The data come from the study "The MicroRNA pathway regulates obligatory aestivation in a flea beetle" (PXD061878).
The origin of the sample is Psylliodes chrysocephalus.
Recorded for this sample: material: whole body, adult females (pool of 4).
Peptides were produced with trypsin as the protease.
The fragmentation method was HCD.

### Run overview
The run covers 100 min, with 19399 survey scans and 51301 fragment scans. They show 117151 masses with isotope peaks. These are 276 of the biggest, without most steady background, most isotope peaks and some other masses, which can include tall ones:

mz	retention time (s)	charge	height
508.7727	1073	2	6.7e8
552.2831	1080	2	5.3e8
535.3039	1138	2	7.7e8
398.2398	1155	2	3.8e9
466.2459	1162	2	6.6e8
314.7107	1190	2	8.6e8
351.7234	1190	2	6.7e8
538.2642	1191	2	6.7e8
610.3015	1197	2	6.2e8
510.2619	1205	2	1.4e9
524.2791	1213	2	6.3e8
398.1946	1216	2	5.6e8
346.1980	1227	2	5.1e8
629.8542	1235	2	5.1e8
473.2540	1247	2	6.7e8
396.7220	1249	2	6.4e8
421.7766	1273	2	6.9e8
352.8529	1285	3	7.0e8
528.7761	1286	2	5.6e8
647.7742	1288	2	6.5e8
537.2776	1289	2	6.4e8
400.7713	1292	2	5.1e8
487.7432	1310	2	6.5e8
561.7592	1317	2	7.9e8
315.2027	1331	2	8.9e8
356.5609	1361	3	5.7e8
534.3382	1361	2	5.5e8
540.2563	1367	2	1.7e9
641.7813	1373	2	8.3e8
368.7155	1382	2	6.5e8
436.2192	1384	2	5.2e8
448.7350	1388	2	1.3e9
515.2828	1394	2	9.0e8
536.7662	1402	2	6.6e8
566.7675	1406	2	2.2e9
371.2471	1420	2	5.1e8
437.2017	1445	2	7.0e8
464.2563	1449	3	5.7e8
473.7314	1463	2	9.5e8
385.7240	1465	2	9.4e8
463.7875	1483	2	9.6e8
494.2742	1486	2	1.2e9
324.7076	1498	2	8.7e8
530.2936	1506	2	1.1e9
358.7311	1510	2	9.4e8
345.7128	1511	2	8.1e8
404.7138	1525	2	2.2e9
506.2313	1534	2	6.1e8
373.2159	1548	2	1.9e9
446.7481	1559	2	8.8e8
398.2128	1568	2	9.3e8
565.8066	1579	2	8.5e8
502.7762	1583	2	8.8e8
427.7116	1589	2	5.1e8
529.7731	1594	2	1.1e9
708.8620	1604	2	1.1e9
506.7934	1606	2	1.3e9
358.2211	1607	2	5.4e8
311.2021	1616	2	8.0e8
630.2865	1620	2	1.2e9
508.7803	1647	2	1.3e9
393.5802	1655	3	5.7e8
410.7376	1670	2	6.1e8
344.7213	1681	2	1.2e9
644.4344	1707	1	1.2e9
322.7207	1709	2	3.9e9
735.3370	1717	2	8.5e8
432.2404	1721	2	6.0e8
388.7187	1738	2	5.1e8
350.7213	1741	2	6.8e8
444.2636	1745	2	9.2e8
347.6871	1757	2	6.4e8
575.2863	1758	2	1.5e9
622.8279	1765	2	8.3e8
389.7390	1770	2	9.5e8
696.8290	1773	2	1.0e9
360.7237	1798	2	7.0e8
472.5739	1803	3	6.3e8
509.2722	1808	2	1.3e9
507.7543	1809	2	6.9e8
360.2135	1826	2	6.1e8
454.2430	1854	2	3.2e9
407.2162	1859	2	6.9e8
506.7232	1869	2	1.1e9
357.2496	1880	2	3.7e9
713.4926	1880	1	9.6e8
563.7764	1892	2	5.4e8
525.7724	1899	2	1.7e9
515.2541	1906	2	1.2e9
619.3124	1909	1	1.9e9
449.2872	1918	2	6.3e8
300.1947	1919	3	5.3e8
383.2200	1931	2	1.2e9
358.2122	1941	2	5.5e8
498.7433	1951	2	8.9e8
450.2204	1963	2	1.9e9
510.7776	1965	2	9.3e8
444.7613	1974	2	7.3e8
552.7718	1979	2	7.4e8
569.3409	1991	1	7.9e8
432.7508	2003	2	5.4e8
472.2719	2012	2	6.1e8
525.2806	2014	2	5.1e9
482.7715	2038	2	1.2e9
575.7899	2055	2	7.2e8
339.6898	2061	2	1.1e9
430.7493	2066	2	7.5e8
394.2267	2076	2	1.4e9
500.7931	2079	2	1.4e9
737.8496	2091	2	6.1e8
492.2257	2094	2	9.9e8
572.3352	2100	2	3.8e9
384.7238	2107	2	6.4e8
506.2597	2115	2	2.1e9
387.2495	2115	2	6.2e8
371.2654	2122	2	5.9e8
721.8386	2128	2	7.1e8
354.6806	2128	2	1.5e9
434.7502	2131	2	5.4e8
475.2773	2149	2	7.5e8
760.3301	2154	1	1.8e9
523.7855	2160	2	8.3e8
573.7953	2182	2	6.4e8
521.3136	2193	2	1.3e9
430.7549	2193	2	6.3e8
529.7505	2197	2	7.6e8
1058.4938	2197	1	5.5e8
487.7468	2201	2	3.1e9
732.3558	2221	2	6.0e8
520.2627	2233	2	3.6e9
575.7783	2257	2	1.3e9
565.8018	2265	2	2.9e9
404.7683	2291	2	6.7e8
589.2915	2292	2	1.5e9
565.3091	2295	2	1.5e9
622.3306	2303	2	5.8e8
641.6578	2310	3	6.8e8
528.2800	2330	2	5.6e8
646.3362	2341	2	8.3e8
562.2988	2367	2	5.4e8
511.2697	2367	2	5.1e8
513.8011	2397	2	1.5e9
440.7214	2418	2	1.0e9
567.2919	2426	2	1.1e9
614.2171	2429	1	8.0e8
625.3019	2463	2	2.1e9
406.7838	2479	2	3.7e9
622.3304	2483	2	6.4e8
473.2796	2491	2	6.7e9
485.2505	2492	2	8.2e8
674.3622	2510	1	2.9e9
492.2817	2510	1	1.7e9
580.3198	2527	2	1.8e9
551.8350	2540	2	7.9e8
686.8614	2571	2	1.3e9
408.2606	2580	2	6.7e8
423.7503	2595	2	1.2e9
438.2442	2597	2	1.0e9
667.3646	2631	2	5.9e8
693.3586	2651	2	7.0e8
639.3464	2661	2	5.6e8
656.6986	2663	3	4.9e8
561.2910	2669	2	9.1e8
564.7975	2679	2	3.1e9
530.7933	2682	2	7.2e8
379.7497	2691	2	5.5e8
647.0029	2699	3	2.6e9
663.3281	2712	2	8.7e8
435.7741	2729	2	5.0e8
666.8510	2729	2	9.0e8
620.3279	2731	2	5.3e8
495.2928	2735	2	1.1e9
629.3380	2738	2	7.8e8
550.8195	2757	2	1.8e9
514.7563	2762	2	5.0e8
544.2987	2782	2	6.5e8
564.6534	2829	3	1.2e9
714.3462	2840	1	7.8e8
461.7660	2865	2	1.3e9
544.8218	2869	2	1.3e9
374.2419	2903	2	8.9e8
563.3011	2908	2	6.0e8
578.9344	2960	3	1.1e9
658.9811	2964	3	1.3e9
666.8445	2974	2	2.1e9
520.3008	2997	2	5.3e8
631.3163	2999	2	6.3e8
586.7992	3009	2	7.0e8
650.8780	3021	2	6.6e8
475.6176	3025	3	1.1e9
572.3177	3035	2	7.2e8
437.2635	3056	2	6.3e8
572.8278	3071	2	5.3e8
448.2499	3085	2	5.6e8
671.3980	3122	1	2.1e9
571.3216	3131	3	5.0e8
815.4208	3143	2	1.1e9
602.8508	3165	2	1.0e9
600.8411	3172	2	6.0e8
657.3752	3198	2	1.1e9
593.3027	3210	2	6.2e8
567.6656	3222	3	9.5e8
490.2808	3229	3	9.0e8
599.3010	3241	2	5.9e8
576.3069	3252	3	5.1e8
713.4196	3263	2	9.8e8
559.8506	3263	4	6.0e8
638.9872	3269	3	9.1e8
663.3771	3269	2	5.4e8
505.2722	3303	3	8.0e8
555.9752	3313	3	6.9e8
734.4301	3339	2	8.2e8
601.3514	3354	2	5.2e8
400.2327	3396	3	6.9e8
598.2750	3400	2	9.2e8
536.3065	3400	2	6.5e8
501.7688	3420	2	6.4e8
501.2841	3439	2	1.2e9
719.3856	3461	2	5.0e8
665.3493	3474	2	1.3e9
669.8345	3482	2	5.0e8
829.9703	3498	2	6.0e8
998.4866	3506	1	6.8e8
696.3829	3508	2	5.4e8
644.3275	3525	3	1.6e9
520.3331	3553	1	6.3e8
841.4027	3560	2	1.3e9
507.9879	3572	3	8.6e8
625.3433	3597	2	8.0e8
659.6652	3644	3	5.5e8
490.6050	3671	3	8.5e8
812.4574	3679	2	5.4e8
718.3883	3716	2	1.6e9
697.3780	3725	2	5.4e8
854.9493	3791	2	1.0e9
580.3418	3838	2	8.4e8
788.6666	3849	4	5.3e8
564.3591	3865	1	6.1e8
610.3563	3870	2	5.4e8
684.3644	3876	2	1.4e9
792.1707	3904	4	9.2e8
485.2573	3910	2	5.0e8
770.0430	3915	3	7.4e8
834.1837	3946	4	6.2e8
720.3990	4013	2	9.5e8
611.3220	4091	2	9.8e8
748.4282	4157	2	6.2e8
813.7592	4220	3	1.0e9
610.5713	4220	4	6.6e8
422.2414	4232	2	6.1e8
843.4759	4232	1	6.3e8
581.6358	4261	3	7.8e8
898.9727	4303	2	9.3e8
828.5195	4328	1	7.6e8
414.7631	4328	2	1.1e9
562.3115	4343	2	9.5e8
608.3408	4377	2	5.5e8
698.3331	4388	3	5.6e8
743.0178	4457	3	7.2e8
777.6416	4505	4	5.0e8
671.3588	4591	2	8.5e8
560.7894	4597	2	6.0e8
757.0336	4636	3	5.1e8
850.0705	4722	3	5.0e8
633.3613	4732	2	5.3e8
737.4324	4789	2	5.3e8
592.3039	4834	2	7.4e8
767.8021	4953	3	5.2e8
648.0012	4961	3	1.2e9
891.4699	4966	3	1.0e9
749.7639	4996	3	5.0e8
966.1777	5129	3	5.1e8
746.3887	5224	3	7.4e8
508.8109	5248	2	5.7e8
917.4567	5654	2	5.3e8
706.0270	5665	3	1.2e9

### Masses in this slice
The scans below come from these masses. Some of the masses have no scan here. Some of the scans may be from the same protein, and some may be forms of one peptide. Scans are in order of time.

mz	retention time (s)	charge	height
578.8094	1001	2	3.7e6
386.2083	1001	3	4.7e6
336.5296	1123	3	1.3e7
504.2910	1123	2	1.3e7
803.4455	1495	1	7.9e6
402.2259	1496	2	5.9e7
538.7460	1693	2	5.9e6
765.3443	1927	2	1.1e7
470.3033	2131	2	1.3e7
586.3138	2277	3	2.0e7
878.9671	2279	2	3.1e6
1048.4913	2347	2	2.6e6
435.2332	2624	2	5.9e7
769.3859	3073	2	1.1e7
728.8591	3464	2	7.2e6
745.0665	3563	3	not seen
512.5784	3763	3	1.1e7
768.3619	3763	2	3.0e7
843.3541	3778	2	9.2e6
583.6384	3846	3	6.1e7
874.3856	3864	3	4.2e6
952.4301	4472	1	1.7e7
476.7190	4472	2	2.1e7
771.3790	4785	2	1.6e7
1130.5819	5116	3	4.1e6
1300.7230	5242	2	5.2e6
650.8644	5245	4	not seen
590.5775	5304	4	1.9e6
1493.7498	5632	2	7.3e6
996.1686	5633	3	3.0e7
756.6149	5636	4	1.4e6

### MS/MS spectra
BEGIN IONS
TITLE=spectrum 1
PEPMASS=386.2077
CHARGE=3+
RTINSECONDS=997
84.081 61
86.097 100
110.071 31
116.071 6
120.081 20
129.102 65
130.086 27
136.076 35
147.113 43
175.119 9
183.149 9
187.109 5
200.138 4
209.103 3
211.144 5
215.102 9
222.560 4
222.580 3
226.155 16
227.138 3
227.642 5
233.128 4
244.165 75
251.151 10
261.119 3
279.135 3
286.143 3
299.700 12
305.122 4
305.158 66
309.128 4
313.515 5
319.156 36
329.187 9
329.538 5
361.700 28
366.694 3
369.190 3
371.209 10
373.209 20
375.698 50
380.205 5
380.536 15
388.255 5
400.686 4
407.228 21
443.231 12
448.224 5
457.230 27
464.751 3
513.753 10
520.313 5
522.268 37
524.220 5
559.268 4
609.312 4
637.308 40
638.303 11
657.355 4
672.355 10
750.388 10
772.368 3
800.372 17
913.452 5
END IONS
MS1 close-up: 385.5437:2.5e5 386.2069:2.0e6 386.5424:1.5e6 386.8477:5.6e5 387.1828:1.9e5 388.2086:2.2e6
Candidate peptides:
#1 IDRDHLYPK 99%
Fragment assignments: y1 147.11 | y2 244.17 | y3 407.23 | y4 520.31 | y5^2+ 329.19 | y7^2+ 464.75 | y8^2+ 522.27 | b5 637.31 | b5^2+ 319.16 | b6 750.39 | b6^2+ 375.70 | b7 913.45 | b7^2+ 457.23 | y1-18 129.10 | y1-17 130.09 | y2-18 226.16 | y2-17 227.14 | y8-17^2+ 513.75 | b6-18^2+ 366.69 | b7-18^2+ 448.22 | a5 609.31 | precursor-18^3+ 380.21 | precursor-17^3+ 380.54 | HL internal 251.15 | DRDH internal 524.22 | imm. K-17 84.08 | imm. L/I 86.10 | imm. H 110.07 | imm. Y 136.08

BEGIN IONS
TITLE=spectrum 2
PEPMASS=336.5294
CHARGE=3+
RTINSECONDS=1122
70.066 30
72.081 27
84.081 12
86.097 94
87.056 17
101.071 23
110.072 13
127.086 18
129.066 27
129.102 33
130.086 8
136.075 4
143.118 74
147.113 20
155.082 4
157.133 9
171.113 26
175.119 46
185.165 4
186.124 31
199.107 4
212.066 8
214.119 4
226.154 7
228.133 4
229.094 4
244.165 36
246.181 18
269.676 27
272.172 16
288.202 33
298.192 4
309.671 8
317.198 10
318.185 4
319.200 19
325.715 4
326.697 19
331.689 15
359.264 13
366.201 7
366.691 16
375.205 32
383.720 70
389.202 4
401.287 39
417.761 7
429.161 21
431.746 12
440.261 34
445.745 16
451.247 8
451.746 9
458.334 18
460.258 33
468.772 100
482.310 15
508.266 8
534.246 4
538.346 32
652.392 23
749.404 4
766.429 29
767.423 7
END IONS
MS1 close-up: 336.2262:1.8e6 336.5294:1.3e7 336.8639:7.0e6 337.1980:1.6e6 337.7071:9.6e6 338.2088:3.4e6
Candidate peptides:
#1 AGLNNHLIR 99%
Fragment assignments: y1 175.12 | y2 288.20 | y3 401.29 | y4 538.35 | y4^2+ 269.68 | y5 652.39 | y5^2+ 326.70 | y6 766.43 | y6^2+ 383.72 | y7^2+ 440.26 | y8^2+ 468.77 | b2 129.07 | y5-17^2+ 318.19 | y6-17 749.40 | y6-17^2+ 375.21 | y7-17^2+ 431.75 | y8-17^2+ 460.26 | a2 101.07 | GL-28 internal 143.12 | GL internal 171.11 | LN internal 228.13 | NN internal 229.09 | imm. L/I 86.10 | imm. N 87.06 | imm. H 110.07

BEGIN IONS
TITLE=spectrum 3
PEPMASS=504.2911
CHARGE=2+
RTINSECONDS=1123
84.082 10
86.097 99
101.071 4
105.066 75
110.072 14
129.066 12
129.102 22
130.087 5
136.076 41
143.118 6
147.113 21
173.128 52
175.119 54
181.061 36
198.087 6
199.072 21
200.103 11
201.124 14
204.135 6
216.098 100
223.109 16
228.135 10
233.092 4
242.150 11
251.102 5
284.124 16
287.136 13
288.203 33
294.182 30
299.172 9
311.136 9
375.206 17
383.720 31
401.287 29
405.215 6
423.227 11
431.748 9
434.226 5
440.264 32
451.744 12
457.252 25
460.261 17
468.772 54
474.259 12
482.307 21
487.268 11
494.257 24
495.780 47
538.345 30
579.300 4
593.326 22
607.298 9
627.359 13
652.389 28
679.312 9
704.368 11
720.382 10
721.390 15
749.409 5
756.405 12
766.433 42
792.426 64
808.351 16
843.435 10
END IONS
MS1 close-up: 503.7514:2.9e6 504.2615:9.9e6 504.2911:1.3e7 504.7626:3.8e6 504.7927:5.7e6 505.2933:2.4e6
Same neutral mass as scan 2, in a different charge state and at about the same time. The peaks in common include that scan's y2, y3, y4, y5, y6, y6^2+, y7^2+ and y8^2+.
Candidate peptides:
#1 AGLNNHLIR 99%
Fragment assignments: y1 175.12 | y2 288.20 | y3 401.29 | y4 538.35 | y5 652.39 | y6 766.43 | y6^2+ 383.72 | y7^2+ 440.26 | y8^2+ 468.77 | b2 129.07 | b3 242.15 | b6 607.30 | b7 720.38 | y6-17 749.41 | y6-17^2+ 375.21 | y7-17^2+ 431.75 | y8-17^2+ 460.26 | a2 101.07 | a6 579.30 | precursor-17^2+ 495.78 | LN internal 228.14 | imm. L/I 86.10 | imm. H 110.07
Likely co-fragmented peptide: YSEGLPGQR, 2+, precursor 503.75. Ions: b2 251.10 | y4 457.25 | y6 627.36 | y7 756.41 | y8 843.44

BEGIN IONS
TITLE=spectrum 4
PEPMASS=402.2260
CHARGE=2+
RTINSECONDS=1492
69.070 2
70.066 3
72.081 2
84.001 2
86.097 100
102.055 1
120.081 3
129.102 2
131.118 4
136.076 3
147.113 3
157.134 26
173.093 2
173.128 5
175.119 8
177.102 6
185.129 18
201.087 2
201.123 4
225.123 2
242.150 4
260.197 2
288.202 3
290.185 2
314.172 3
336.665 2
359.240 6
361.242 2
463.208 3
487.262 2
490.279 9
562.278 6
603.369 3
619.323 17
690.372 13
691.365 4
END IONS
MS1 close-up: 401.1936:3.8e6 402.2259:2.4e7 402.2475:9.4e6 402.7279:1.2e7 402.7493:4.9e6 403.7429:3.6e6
Candidate peptides:
#1 LAEMALR 99%
Fragment assignments: y1 175.12 | y2 288.20 | y3 359.24 | y4 490.28 | y5 619.32 | b2 185.13 | b3 314.17 | a2 157.13 | AE-28 internal 173.09 | AE internal 201.09 | imm. L/I 86.10 | imm. E 102.06

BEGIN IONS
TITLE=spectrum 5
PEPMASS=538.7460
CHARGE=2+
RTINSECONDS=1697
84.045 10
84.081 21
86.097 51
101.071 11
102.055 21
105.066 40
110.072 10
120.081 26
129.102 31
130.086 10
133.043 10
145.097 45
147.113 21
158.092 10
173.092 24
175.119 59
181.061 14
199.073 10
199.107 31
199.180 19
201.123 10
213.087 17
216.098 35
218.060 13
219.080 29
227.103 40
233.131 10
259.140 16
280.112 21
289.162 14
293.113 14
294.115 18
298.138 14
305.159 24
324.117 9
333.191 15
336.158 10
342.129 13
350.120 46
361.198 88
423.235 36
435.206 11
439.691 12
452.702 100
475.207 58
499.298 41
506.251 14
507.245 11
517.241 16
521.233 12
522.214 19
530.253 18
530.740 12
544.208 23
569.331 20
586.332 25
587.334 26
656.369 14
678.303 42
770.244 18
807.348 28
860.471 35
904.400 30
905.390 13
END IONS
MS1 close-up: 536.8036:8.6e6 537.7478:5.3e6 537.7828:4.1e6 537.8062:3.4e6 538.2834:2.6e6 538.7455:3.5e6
Candidate peptides:
#1 TAPEAMDWR 99%
Fragment assignments: y1 175.12 | y2 361.20 | y5 678.30 | y6 807.35 | y7 904.40 | y7^2+ 452.70 | b2 173.09 | y1-17 158.09 | a2 145.10 | APE internal 298.14 | PEAMD internal 544.21 | imm. E-18 84.05 | imm. E 102.06

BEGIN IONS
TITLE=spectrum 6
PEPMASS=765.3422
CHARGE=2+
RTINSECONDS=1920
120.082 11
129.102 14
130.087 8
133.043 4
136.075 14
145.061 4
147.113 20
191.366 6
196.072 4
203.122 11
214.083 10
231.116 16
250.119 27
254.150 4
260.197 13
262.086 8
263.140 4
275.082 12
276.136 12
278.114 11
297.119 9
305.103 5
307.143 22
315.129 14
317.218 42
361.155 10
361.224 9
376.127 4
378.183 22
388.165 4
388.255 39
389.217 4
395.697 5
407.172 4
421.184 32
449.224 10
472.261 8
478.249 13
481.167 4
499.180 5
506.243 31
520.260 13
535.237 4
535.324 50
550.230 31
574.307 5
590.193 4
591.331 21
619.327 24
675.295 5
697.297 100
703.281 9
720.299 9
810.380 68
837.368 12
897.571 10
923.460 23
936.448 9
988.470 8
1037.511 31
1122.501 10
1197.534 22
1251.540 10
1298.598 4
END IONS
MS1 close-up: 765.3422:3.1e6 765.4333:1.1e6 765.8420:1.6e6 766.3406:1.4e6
Candidate peptides:
#1 GSSTC(+57.02)NLIFENC(+57.02)K 99%
Fragment assignments: y1 147.11 | y2 307.14 | y3 421.18 | y4 550.23 | y5 697.30 | y6 810.38 | y7 923.46 | y8 1037.51 | y9 1197.53 | y10 1298.60 | b2 145.06 | b7 720.30 | y1-18 129.10 | y1-17 130.09 | b3-18 214.08 | b4-18 315.13 | b6-17 590.19 | b7-17 703.28 | TC(+57.02) internal 262.09 | C(+57.02)N internal 275.08 | TC(+57.02)N internal 376.13 | C(+57.02)NL internal 388.17 | imm. F 120.08 | imm. C(cam) 133.04

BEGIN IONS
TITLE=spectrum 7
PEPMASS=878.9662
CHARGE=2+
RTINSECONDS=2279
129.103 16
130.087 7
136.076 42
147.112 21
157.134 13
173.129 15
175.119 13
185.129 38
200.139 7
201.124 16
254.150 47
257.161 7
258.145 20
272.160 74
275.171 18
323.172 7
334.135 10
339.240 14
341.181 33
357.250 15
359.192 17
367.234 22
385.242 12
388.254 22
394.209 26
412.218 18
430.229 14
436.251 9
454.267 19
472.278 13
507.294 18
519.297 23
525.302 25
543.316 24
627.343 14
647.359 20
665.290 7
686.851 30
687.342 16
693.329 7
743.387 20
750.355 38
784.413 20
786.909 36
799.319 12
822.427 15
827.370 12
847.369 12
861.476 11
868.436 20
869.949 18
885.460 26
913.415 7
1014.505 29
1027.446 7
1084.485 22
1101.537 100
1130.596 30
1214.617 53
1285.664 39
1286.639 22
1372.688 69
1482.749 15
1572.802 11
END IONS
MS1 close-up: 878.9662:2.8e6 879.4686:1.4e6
Candidate peptides:
#1 IASLSALSETHQMLQK 99%
Fragment assignments: y1 147.11 | y2 275.17 | y3 388.25 | y4 519.30 | y5 647.36 | y6 784.41 | y7 885.46 | y8 1014.51 | y9 1101.54 | y10 1214.62 | y11 1285.66 | y12 1372.69 | y12^2+ 686.85 | y13^2+ 743.39 | y14 1572.80 | y14^2+ 786.91 | y15^2+ 822.43 | b2 185.13 | b3 272.16 | b4 385.24 | b5 472.28 | b6 543.32 | b14 1482.75 | y1-18 129.10 | y1-17 130.09 | y2-18 257.16 | y2-17 258.15 | y7-17 868.44 | b3-18 254.15 | b4-18 367.23 | b5-18 454.27 | b6-18 525.30 | a2 157.13 | a4 357.25 | precursor-18^2+ 869.95 | SL-28 internal 173.13 | SL internal 201.12 | ASLS internal 359.19

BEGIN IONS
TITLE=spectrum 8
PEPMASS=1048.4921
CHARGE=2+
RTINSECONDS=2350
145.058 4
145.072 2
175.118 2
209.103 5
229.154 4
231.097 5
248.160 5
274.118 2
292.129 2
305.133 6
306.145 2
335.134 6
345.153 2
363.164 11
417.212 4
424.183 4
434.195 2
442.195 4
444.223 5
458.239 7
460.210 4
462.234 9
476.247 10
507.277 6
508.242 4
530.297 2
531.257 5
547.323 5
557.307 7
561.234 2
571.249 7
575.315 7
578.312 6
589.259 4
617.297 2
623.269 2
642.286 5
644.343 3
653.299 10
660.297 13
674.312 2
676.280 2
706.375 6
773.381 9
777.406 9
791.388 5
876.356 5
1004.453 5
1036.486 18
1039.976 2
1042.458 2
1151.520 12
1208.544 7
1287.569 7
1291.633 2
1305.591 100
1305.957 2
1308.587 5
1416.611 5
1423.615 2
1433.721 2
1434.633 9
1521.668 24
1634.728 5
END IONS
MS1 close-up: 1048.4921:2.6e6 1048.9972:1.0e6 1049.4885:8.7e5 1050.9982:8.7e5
Candidate peptides:
#1 VGSFALSEPGN(+0.98)GSDAGAASTTAK 98%
Fragment assignments: y5 507.28 | y6 578.31 | y8 706.38 | y9 777.41 | y12 1036.49 | y13 1151.52 | y14 1208.54 | y15 1305.59 | y15^2+ 653.30 | y16 1434.63 | y17 1521.67 | y18 1634.73 | b5 462.23 | b6 575.32 | b8 791.39 | y15-18 1287.57 | y16-18 1416.61 | b5-18 444.22 | b6-18 557.31 | b7-18 644.34 | b8-18 773.38 | a6 547.32 | precursor-17^2+ 1039.98 | GSF-18 internal 274.12 | GSF internal 292.13 | SFA internal 306.15 | GSFA internal 363.16

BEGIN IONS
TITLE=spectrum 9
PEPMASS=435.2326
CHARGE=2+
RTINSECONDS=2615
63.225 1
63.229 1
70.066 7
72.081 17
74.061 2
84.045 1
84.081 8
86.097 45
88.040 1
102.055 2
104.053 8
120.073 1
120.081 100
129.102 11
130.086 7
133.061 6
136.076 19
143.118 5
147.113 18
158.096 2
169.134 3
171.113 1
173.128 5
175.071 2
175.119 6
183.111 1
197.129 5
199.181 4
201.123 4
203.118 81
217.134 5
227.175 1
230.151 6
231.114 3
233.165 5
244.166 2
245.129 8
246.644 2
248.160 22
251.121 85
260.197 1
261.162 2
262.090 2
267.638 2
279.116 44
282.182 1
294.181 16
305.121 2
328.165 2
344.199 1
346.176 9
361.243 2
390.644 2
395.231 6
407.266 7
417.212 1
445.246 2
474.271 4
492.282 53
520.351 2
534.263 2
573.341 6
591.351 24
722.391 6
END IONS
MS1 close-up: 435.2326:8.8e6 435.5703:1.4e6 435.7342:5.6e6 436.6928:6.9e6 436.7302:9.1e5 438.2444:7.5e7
Candidate peptides:
#1 FMVPFTK 99%
Fragment assignments: y1 147.11 | y2 248.16 | y3 395.23 | y4 492.28 | y4^2+ 246.64 | y5 591.35 | y6 722.39 | b2 279.12 | y1-18 129.10 | y1-17 130.09 | y2-18 230.15 | y4-18 474.27 | y5-18 573.34 | a2 251.12 | VP-28 internal 169.13 | VP internal 197.13 | PF-28 internal 217.13 | PF internal 245.13 | PFT-18 internal 328.17 | VPF internal 344.20 | PFT internal 346.18 | VPFT internal 445.25 | imm. P 70.07 | imm. V 72.08 | imm. T 74.06 | imm. K-17 84.08 | imm. M 104.05 | imm. F 120.08

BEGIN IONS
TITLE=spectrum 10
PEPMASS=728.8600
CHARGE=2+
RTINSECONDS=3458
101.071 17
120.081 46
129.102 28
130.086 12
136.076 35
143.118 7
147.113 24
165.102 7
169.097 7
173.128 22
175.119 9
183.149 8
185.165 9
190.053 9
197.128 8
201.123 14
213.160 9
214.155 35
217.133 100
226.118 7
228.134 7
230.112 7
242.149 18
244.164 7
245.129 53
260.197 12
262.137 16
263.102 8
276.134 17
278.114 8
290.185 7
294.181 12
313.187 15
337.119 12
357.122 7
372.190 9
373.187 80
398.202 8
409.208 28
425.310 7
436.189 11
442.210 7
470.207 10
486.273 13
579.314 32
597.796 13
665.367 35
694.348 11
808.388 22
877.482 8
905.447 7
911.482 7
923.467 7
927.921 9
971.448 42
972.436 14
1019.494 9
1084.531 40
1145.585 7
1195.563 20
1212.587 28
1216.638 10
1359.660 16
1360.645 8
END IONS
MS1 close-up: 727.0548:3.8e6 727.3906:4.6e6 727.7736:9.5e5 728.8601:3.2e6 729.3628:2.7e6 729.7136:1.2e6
Candidate peptides:
#1 PFQLYNDGIFDK 99%
Fragment assignments: y1 147.11 | y2 262.14 | y3 409.21 | y5 579.31 | y6 694.35 | y7 808.39 | y8 971.45 | y9 1084.53 | y10 1212.59 | y11 1359.66 | b2 245.13 | b3 373.19 | b4 486.27 | y1-18 129.10 | y1-17 130.09 | y10-18^2+ 597.80 | a2 217.13 | QL-28 internal 214.16 | QL internal 242.15 | FD internal 263.10 | FQ internal 276.13 | YN internal 278.11 | imm. Q 101.07 | imm. F 120.08 | imm. Y 136.08

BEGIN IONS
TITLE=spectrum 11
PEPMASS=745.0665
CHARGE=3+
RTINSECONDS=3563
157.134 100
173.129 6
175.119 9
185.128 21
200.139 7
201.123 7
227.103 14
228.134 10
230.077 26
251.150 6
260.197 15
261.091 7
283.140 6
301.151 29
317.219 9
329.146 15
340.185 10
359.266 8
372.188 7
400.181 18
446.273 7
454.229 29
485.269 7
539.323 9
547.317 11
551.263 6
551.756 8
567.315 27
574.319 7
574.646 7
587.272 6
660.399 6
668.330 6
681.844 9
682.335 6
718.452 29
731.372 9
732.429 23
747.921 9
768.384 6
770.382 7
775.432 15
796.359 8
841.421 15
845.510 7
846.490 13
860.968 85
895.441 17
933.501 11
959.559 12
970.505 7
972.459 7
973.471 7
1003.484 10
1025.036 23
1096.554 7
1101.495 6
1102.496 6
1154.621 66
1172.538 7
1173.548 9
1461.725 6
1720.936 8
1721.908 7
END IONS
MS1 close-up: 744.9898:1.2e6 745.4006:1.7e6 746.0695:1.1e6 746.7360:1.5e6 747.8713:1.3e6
Candidate peptides:
#1 AIN(+0.98)GGVPELNIPSHDPYVVIK 85%
Fragment assignments: y2 260.20 | y3 359.27 | y6 718.45 | y10 1154.62 | y13^2+ 747.92 | y15 1720.94 | y15^2+ 860.97 | y19^2+ 1025.04 | b2 185.13 | a2 157.13 | N(+0.98)GG internal 230.08 | N(+0.98)GGV internal 329.15 | PEL internal 340.19 | PELN internal 454.23 | PELNI internal 567.32

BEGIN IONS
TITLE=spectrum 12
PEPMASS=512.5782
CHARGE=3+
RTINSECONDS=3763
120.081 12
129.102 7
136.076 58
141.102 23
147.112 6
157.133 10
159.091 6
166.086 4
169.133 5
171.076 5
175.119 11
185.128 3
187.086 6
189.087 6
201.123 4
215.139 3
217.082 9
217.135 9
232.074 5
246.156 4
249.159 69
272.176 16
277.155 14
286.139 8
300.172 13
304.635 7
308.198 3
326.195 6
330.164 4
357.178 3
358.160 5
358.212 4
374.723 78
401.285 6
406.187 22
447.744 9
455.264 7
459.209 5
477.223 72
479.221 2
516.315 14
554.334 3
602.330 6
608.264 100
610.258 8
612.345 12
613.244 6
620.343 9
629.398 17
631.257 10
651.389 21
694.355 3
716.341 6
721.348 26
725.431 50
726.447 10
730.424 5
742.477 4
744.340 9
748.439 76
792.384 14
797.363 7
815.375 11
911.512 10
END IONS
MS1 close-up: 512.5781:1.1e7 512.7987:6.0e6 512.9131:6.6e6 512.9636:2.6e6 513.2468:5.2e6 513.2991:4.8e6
Candidate peptides:
#1 TDLEDGLAIMAC(+57.02)AR 99%
Fragment assignments: y1 175.12 | y2 246.16 | y3 406.19 | y4 477.22 | y5 608.26 | y5^2+ 304.64 | y6 721.35 | y7 792.38 | b2 217.08 | b3 330.16 | b4 459.21 | b6 631.26 | b7 744.34 | b8 815.38 | b6-18 613.24 | b8-18 797.36 | a2 189.09 | a7 716.34 | DGL internal 286.14 | DGLA internal 357.18 | DLE internal 358.16

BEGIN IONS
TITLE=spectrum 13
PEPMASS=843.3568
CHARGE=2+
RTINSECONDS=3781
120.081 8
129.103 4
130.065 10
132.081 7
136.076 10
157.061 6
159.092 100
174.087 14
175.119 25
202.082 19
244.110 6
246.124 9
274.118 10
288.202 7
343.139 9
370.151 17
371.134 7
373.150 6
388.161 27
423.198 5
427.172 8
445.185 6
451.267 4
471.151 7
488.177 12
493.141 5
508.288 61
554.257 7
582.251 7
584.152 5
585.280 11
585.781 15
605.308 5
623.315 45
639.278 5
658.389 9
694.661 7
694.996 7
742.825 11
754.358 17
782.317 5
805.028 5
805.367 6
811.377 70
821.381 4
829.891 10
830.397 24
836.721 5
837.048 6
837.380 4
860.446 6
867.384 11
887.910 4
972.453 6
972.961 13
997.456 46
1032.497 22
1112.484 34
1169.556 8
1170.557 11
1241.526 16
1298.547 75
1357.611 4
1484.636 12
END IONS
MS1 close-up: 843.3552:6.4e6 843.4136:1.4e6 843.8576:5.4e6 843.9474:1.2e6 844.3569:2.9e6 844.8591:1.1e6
Candidate peptides:
#1 NSWGEDWGMN(+0.98)GYLR 99%
Fragment assignments: y1 175.12 | y2 288.20 | y3 451.27 | y4 508.29 | y5 623.32 | y6 754.36 | y7 811.38 | y8 997.46 | y9 1112.48 | y10 1241.53 | y11 1298.55 | y12 1484.64 | b2 202.08 | b3 388.16 | b4 445.19 | b3-18 370.15 | b3-17 371.13 | b4-18 427.17 | a2 174.09 | WG internal 244.11 | SW-28 internal 246.12 | SW internal 274.12 | WGE internal 373.15 | WGED internal 488.18 | imm. Y 136.08 | imm. W 159.09

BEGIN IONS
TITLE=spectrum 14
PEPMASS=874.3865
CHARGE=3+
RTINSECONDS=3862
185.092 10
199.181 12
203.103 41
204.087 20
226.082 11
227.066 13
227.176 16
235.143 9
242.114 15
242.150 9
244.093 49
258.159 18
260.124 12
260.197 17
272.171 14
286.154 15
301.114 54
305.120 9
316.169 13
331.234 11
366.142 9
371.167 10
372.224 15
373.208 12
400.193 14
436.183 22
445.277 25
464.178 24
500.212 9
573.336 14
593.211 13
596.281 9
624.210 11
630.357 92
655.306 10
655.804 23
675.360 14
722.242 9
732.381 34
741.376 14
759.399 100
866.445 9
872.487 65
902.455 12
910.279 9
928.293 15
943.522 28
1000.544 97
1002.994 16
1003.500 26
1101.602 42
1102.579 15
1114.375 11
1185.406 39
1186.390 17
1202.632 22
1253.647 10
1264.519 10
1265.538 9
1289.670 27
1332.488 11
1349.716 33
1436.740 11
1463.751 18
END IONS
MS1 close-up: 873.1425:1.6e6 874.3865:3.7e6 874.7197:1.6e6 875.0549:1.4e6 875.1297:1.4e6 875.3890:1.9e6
Candidate peptides:
#1 DQGYC(+57.02)GSC(+57.02)WAFSTTGALEGQNAIK 99%
Fragment assignments: y2 260.20 | y3 331.23 | y4 445.28 | y5 573.34 | y6 630.36 | y7 759.40 | y8 872.49 | y9 943.52 | y10 1000.54 | y12 1202.63 | y13 1289.67 | y14 1436.74 | b2 244.09 | b3 301.11 | b4 464.18 | b5 624.21 | b8 928.29 | b9 1114.38 | b10 1185.41 | b11 1332.49 | b2-18 226.08 | b2-17 227.07 | b8-18 910.28 | a4 436.18 | TT-18 internal 185.09 | TT internal 203.10 | TTG-18 internal 242.11 | GAL internal 242.15 | TTG internal 260.12 | GQNA internal 371.17

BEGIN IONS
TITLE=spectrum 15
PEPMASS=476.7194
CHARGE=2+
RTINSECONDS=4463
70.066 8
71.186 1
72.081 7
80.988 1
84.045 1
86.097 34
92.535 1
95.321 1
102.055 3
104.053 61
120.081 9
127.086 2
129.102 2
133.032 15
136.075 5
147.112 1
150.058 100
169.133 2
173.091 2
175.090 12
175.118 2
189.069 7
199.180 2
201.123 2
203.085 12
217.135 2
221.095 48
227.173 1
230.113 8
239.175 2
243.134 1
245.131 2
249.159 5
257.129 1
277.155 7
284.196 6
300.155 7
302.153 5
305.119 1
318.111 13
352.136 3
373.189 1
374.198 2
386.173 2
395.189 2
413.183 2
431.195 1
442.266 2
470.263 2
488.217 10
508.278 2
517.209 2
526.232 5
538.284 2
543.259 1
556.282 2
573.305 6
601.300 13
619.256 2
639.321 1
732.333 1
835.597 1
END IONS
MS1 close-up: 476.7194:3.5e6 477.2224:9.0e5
Candidate peptides:
#1 MGELGLMAM 99%
Fragment assignments: y1 150.06 | y2 221.10 | y3 352.14 | b2 189.07 | b3 318.11 | b4 431.20 | b5 488.22 | b6 601.30 | y2-18 203.09 | b4-18 413.18 | a6 573.31 | LM-28 internal 217.14 | EL internal 243.13 | LM internal 245.13 | LGL internal 284.20 | GEL internal 300.16 | GLM internal 302.15 | GLMA internal 373.19 | imm. E-18 84.05 | imm. L/I 86.10 | imm. E 102.06 | imm. M 104.05

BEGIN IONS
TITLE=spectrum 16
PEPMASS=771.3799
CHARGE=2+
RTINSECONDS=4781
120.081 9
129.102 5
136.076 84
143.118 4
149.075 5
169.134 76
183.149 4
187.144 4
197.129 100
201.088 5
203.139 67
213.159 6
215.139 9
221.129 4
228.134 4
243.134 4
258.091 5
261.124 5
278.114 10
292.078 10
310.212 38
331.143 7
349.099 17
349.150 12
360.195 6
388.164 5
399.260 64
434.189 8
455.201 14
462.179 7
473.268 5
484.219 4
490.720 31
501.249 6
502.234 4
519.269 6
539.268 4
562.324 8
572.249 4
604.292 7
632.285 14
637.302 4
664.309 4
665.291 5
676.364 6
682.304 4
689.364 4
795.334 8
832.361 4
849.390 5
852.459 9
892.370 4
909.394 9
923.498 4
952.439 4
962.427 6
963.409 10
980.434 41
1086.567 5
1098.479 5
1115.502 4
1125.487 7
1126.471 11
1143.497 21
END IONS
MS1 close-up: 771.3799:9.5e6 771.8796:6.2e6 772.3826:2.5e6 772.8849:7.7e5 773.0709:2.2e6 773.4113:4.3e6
Candidate peptides:
#1 MC(+57.02)GIGLYNAYPVLA 99%
Fragment assignments: y2 203.14 | y4 399.26 | y5 562.32 | b2 292.08 | b3 349.10 | b4 462.18 | b6 632.29 | b8 909.39 | b9 980.43 | b10 1143.50 | b8-17 892.37 | b9-18 962.43 | b9-17 963.41 | b10-18 1125.49 | b10-17 1126.47 | a4 434.19 | a6 604.29 | a9 952.44 | a10 1115.50 | PV-28 internal 169.13 | PV internal 197.13 | VL internal 213.16 | GIG internal 228.13 | YP internal 261.12 | YN internal 278.11 | PVL internal 310.21 | C(+57.02)GI internal 331.14 | YNA internal 349.15 | C(+57.02)GIG internal 388.16 | imm. Y 136.08

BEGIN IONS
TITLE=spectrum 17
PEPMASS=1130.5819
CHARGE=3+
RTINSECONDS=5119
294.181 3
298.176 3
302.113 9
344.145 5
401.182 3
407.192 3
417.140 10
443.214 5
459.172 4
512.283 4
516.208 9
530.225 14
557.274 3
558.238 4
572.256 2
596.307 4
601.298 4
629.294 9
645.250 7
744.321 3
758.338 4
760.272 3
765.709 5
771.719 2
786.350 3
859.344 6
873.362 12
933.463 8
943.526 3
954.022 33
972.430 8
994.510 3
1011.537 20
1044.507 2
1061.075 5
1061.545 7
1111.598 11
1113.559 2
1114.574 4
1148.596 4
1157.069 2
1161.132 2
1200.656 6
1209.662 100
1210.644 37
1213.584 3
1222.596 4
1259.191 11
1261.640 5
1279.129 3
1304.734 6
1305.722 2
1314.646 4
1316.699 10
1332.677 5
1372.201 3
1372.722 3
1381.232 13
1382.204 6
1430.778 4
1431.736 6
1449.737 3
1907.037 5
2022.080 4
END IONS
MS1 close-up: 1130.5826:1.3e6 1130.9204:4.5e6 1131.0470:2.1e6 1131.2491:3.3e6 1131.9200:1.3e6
Candidate peptides:
#1 IDWDVEDVPVTVN(+0.98)GLGFIDRPLAATVSNTFK 90%
Fragment assignments: y2 294.18 | y5 596.31 | y12 1304.73 | y18 1907.04 | y18^2+ 954.02 | y19 2022.08 | y19^2+ 1011.54 | y20^2+ 1061.08 | y21^2+ 1111.60 | y22^2+ 1161.13 | y23^2+ 1209.66 | y24^2+ 1259.19 | y25^2+ 1316.70 | y26^2+ 1381.23 | y27^2+ 1430.78 | b4 530.23 | b5 629.29 | b6 758.34 | b7 873.36 | b8 972.43 | y23-18^2+ 1200.66 | y26-18^2+ 1372.20 | y26-17^2+ 1372.72 | a5 601.30 | PVT internal 298.18 | DW internal 302.11 | DVE internal 344.15 | WDV internal 401.18 | DWD internal 417.14 | VEDV internal 443.21 | DVED internal 459.17 | DWDV internal 516.21

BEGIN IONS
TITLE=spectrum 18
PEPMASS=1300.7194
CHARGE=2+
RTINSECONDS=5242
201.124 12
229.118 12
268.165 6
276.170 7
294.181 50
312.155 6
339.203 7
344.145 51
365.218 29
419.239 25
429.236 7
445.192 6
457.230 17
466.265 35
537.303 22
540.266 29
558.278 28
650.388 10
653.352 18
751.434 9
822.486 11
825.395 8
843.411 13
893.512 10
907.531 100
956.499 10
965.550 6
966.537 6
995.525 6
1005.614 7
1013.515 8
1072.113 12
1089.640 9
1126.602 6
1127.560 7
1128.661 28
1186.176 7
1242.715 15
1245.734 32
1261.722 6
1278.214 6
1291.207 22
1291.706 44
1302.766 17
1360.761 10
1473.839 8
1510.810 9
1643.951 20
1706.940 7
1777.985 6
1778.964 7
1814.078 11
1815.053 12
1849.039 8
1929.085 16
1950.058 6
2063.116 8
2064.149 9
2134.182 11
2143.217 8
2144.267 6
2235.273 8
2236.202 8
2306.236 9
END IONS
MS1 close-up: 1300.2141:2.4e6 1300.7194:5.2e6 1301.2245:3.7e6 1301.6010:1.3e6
Candidate peptides:
#1 DLDITIDGLGLIDRPVAATLATAFK selected as M+1 99%
Fragment assignments: y2 294.18 | y3 365.22 | y4 466.27 | y5 537.30 | y6 650.39 | y7 751.43 | y8 822.49 | y9 893.51 | y11 1089.64 | y12 1245.73 | y13 1360.76 | y14 1473.84 | y16 1643.95 | y18 1814.08 | y18^2+ 907.53 | y19 1929.09 | y21 2143.22 | y21^2+ 1072.11 | y22^2+ 1128.66 | y23^2+ 1186.18 | y24^2+ 1242.72 | b2 229.12 | b3 344.15 | b4 457.23 | b5 558.28 | b8 843.41 | b9 956.50 | b10 1013.52 | b11 1126.60 | b14 1510.81 | b16 1706.94 | b17 1777.99 | b19 1950.06 | b20 2063.12 | b21 2134.18 | b23 2306.24 | y2-18 276.17 | b5-18 540.27 | b6-18 653.35 | b8-18 825.40 | b19-18^2+ 966.54 | a2 201.12 | a4 429.24 | precursor-18^2+ 1291.21 | precursor-17^2+ 1291.71 | PVA internal 268.17 | PVAA internal 339.20

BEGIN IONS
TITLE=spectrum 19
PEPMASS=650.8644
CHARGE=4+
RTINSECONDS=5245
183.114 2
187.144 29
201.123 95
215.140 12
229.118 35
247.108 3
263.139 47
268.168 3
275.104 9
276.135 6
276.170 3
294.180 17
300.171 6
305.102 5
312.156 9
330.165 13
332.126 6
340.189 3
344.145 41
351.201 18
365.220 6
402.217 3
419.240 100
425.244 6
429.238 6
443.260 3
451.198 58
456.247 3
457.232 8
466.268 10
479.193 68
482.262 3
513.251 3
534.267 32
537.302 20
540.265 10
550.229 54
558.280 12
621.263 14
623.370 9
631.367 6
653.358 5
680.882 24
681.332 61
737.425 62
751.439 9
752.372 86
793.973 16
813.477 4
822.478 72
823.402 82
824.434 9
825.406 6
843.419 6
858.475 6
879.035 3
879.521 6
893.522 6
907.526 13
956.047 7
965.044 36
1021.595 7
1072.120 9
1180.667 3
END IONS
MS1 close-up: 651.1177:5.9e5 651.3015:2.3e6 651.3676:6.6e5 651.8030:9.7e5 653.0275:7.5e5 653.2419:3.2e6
Candidate peptides:
#1 DLDITIDGLGLIDRPVAATLATAFK selected as M+1 99%
Fragment assignments: y2 294.18 | y3 365.22 | y3^2+ 183.11 | y4 466.27 | y5 537.30 | y7 751.44 | y8 822.48 | y9 893.52 | y12^2+ 623.37 | y13^2+ 680.88 | y14^2+ 737.43 | y15^2+ 793.97 | y17^2+ 879.04 | y18^2+ 907.53 | y19^2+ 965.04 | y20^2+ 1021.60 | y21^2+ 1072.12 | b2 229.12 | b3 344.15 | b4 457.23 | b5 558.28 | b8 843.42 | y2-18 276.17 | y16-18^2+ 813.48 | y19-18^2+ 956.05 | b5-18 540.27 | b6-18 653.36 | b8-18 825.41 | a2 201.12 | a4 429.24 | IT-28 internal 187.14 | IT internal 215.14 | PVA internal 268.17 | DIT-18 internal 312.16 | DIT internal 330.17

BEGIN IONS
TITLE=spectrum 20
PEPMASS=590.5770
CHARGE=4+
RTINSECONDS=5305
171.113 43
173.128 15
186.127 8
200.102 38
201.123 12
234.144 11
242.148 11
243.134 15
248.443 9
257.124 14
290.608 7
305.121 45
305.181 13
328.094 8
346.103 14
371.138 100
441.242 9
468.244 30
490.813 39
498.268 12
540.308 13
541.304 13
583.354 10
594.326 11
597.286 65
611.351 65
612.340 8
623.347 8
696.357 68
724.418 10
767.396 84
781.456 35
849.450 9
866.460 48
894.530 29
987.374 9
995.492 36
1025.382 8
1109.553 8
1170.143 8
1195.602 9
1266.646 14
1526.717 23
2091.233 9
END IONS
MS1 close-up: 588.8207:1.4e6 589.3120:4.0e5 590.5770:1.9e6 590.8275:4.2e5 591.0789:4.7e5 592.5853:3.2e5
Candidate peptides:
#1 IGIAGQALGIAQASLEVAVEYASK 99%
Fragment assignments: y2 234.14 | y3 305.18 | y4 468.24 | y5 597.29 | y6 696.36 | y7 767.40 | y8 866.46 | y9 995.49 | y11 1195.60 | y12 1266.65 | b2 171.11 | b6 540.31 | b7 611.35 | b9 781.46 | b10 894.53 | b7-17 594.33 | a7 583.35 | SL-28 internal 173.13 | QA internal 200.10 | SL internal 201.12 | GIA internal 242.15 | LE internal 243.13 | AGQ internal 257.12

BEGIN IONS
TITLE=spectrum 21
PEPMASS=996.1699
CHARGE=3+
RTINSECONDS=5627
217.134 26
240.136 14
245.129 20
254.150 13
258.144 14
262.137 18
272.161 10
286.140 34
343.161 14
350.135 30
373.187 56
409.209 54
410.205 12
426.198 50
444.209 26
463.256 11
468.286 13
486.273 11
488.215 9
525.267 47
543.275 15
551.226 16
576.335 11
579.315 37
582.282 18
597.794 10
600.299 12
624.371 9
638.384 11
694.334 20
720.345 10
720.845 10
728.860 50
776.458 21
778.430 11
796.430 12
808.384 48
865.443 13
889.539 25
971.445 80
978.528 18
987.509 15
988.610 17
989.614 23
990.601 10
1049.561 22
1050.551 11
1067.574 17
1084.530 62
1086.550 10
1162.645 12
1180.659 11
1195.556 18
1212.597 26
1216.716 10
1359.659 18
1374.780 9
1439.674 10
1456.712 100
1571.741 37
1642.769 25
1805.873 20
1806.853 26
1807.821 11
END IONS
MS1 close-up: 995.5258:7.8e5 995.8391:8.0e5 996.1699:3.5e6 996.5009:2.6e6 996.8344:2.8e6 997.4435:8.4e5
Candidate peptides:
#1 DAVGTVGPVSIAIYADPFQLYNDGIFDK selected as M+1 99%
Fragment assignments: y2 262.14 | y3 409.21 | y5 579.32 | y6 694.33 | y7 808.38 | y8 971.45 | y9 1084.53 | y10 1212.60 | y11 1359.66 | y12 1456.71 | y12^2+ 728.86 | y13 1571.74 | y14 1642.77 | b3 286.14 | b4 343.16 | b5 444.21 | b6 543.28 | b7 600.30 | b12 1067.57 | b13 1180.66 | y10-17 1195.56 | y10-18^2+ 597.79 | y12-17 1439.67 | y12-17^2+ 720.35 | b5-18 426.20 | b6-18 525.27 | b10-18 865.44 | b11-18 978.53 | b12-18 1049.56 | b13-18 1162.65 | a3 258.14 | PF-28 internal 217.13 | PF internal 245.13 | VGP internal 254.15 | SIA internal 272.16 | YAD internal 350.14 | PFQ internal 373.19 | PFQL internal 486.27 | DPFQ internal 488.22 | y12-17^2+ isotope 720.85

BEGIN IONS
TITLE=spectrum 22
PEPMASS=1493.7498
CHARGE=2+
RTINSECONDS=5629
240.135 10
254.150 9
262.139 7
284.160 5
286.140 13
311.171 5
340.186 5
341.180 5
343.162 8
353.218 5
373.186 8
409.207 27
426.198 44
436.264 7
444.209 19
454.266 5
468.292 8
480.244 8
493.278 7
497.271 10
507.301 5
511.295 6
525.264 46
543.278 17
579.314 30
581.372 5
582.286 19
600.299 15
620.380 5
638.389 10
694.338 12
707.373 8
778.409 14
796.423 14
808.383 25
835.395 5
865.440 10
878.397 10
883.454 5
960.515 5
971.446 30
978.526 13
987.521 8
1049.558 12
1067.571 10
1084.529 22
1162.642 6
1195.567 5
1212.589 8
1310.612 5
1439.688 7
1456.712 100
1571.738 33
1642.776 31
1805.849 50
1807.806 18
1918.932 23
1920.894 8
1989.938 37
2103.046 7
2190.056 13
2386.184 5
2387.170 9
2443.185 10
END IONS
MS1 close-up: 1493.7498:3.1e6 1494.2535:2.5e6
Candidate peptides:
#1 DAVGTVGPVSIAIYADPFQLYNDGIFDK selected as M+1 99%
Fragment assignments: y2 262.14 | y3 409.21 | y5 579.31 | y6 694.34 | y7 808.38 | y8 971.45 | y9 1084.53 | y10 1212.59 | y12 1456.71 | y13 1571.74 | y14 1642.78 | y15 1805.85 | y16 1918.93 | y18 2103.05 | y19 2190.06 | y21 2386.18 | b3 286.14 | b4 343.16 | b5 444.21 | b6 543.28 | b7 600.30 | b9 796.42 | b10 883.45 | b12 1067.57 | y10-17 1195.57 | y12-17 1439.69 | b5-18 426.20 | b6-18 525.26 | b7-18 582.29 | b9-18 778.41 | b10-18 865.44 | b11-18 978.53 | b12-18 1049.56 | b13-18 1162.64 | VGP internal 254.15 | PVS internal 284.16 | GPVS internal 341.18 | VGPV internal 353.22 | PFQ internal 373.19 | y21 isotope 2387.17

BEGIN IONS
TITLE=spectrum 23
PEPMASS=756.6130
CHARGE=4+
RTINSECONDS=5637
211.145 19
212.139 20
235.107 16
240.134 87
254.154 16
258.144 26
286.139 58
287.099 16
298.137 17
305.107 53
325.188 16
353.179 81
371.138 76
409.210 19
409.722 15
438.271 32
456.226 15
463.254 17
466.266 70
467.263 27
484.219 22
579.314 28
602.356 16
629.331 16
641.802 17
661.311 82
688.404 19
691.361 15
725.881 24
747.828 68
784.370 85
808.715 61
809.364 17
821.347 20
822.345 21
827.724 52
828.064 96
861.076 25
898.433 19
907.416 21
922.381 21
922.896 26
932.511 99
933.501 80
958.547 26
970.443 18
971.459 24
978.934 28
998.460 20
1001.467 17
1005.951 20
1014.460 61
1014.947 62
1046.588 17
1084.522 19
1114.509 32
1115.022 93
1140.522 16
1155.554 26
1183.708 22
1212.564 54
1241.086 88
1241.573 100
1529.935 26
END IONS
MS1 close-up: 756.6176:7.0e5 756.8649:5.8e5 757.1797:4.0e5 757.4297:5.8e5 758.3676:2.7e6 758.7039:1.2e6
Candidate peptides:
#1 DAVGTVGPVSIAIYADPFQLYNDGIFDK and a calcium ion in place of two protons (+37.947 Da), position not fixed by the fragments 40%
Fragment assignments: y3 409.21 | y5 579.31 | y8 971.46 | y9 1084.52 | y15^2+ 922.38 | y16^2+ 978.93 | y17^2+ 1014.46 | y19^2+ 1114.51 | y21^2+ 1212.56 | y22^2+ 1241.09 | b3 286.14 | y16-17^2+ 970.44 | y17-17^2+ 1005.95 | y20-17^2+ 1155.55 | a3 258.14 | NDG internal 287.10

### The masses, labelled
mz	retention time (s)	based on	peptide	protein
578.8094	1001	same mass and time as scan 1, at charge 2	IDRDHLYPK	Short-chain specific acyl-CoA dehydrogenase, mitochondrial (A0A9P0GGQ0)
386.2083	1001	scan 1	IDRDHLYPK	Short-chain specific acyl-CoA dehydrogenase, mitochondrial (A0A9P0GGQ0)
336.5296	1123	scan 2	AGLNNHLIR	Uncharacterized protein (A0A9P0G453)
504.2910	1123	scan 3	AGLNNHLIR	Uncharacterized protein (A0A9P0G453)
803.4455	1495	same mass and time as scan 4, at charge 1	LAEMALR	Short-chain specific acyl-CoA dehydrogenase, mitochondrial (A0A9P0GGQ0)
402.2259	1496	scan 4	LAEMALR	Short-chain specific acyl-CoA dehydrogenase, mitochondrial (A0A9P0GGQ0)
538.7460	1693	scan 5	TAPEAMDWR	Uncharacterized protein (A0A9P0GHP2)
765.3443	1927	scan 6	GSSTC(+57.02)NLIFENC(+57.02)K	Short-chain specific acyl-CoA dehydrogenase, mitochondrial (A0A9P0GGQ0)
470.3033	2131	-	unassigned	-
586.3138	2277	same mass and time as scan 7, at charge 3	IASLSALSETHQMLQK	Short-chain specific acyl-CoA dehydrogenase, mitochondrial (A0A9P0GGQ0)
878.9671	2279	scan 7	IASLSALSETHQMLQK	Short-chain specific acyl-CoA dehydrogenase, mitochondrial (A0A9P0GGQ0)
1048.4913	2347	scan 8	VGSFALSEPGN(+0.98)GSDAGAASTTAK	Short-chain specific acyl-CoA dehydrogenase, mitochondrial (A0A9P0GGQ0)
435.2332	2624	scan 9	FMVPFTK	Short-chain specific acyl-CoA dehydrogenase, mitochondrial (A0A9P0GGQ0)
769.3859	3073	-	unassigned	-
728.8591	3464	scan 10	PFQLYNDGIFDK	Uncharacterized protein (A0A9P0GHP2)
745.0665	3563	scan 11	AIN(+0.98)GGVPELNIPSHDPYVVIK	Uncharacterized protein (A0A9P0G453)
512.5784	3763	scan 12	TDLEDGLAIMAC(+57.02)AR	Uncharacterized protein (A0A9P0G453)
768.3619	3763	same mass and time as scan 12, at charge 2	TDLEDGLAIMAC(+57.02)AR	Uncharacterized protein (A0A9P0G453)
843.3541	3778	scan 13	NSWGEDWGMN(+0.98)GYLR	Uncharacterized protein (A0A9P0GHP2)
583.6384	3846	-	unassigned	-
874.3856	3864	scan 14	DQGYC(+57.02)GSC(+57.02)WAFSTTGALEGQNAIK	Uncharacterized protein (A0A9P0GHP2)
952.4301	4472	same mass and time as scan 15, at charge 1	MGELGLMAM	Short-chain specific acyl-CoA dehydrogenase, mitochondrial (A0A9P0GGQ0)
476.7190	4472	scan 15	MGELGLMAM	Short-chain specific acyl-CoA dehydrogenase, mitochondrial (A0A9P0GGQ0)
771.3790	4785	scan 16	MC(+57.02)GIGLYNAYPVLA	Uncharacterized protein (A0A9P0GHP2)
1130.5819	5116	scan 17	IDWDVEDVPVTVN(+0.98)GLGFIDRPLAATVSNTFK	a variant or close relative of Uncharacterized protein (A0A9P0G453)
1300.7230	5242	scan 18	DLDITIDGLGLIDRPVAATLATAFK selected as M+1	Uncharacterized protein (A0A9P0G453)
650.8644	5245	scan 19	DLDITIDGLGLIDRPVAATLATAFK selected as M+1	Uncharacterized protein (A0A9P0G453)
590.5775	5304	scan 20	IGIAGQALGIAQASLEVAVEYASK	Short-chain specific acyl-CoA dehydrogenase, mitochondrial (A0A9P0GGQ0)
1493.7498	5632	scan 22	DAVGTVGPVSIAIYADPFQLYNDGIFDK selected as M+1	Uncharacterized protein (A0A9P0GHP2)
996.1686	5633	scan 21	DAVGTVGPVSIAIYADPFQLYNDGIFDK selected as M+1	Uncharacterized protein (A0A9P0GHP2)
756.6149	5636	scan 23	DAVGTVGPVSIAIYADPFQLYNDGIFDK with a calcium ion in place of two protons (+37.947 Da) (unlocalised) (only a guess)	Uncharacterized protein (A0A9P0GHP2), if the peptide is right

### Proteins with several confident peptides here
- Scans 1, 4, 6, 7, 8, 9, 15 and 20: 8 peptides of Short-chain specific acyl-CoA dehydrogenase, mitochondrial (PSYICH_LOCUS10428, A0A9P0GGQ0). These scans cover residues 20-35, 52-60, 66-74, 131-137, 141-163, 227-239, 265-288 and 306-312 of its 404 residues.
- Scans 2, 3, 11, 12, 17, 18 and 19: 5 peptides of Uncharacterized protein (PSYICH_LOCUS2310, A0A9P0G453) or of its close relatives.
- Scans 5, 10, 13, 14, 16, 21 and 22: 6 peptides of Uncharacterized protein (PSYICH_LOCUS10087, A0A9P0GHP2). These scans cover residues 107-115, 125-148, 228-255, 287-300 and 307-320 of its 320 residues. Scan 23 may belong here too.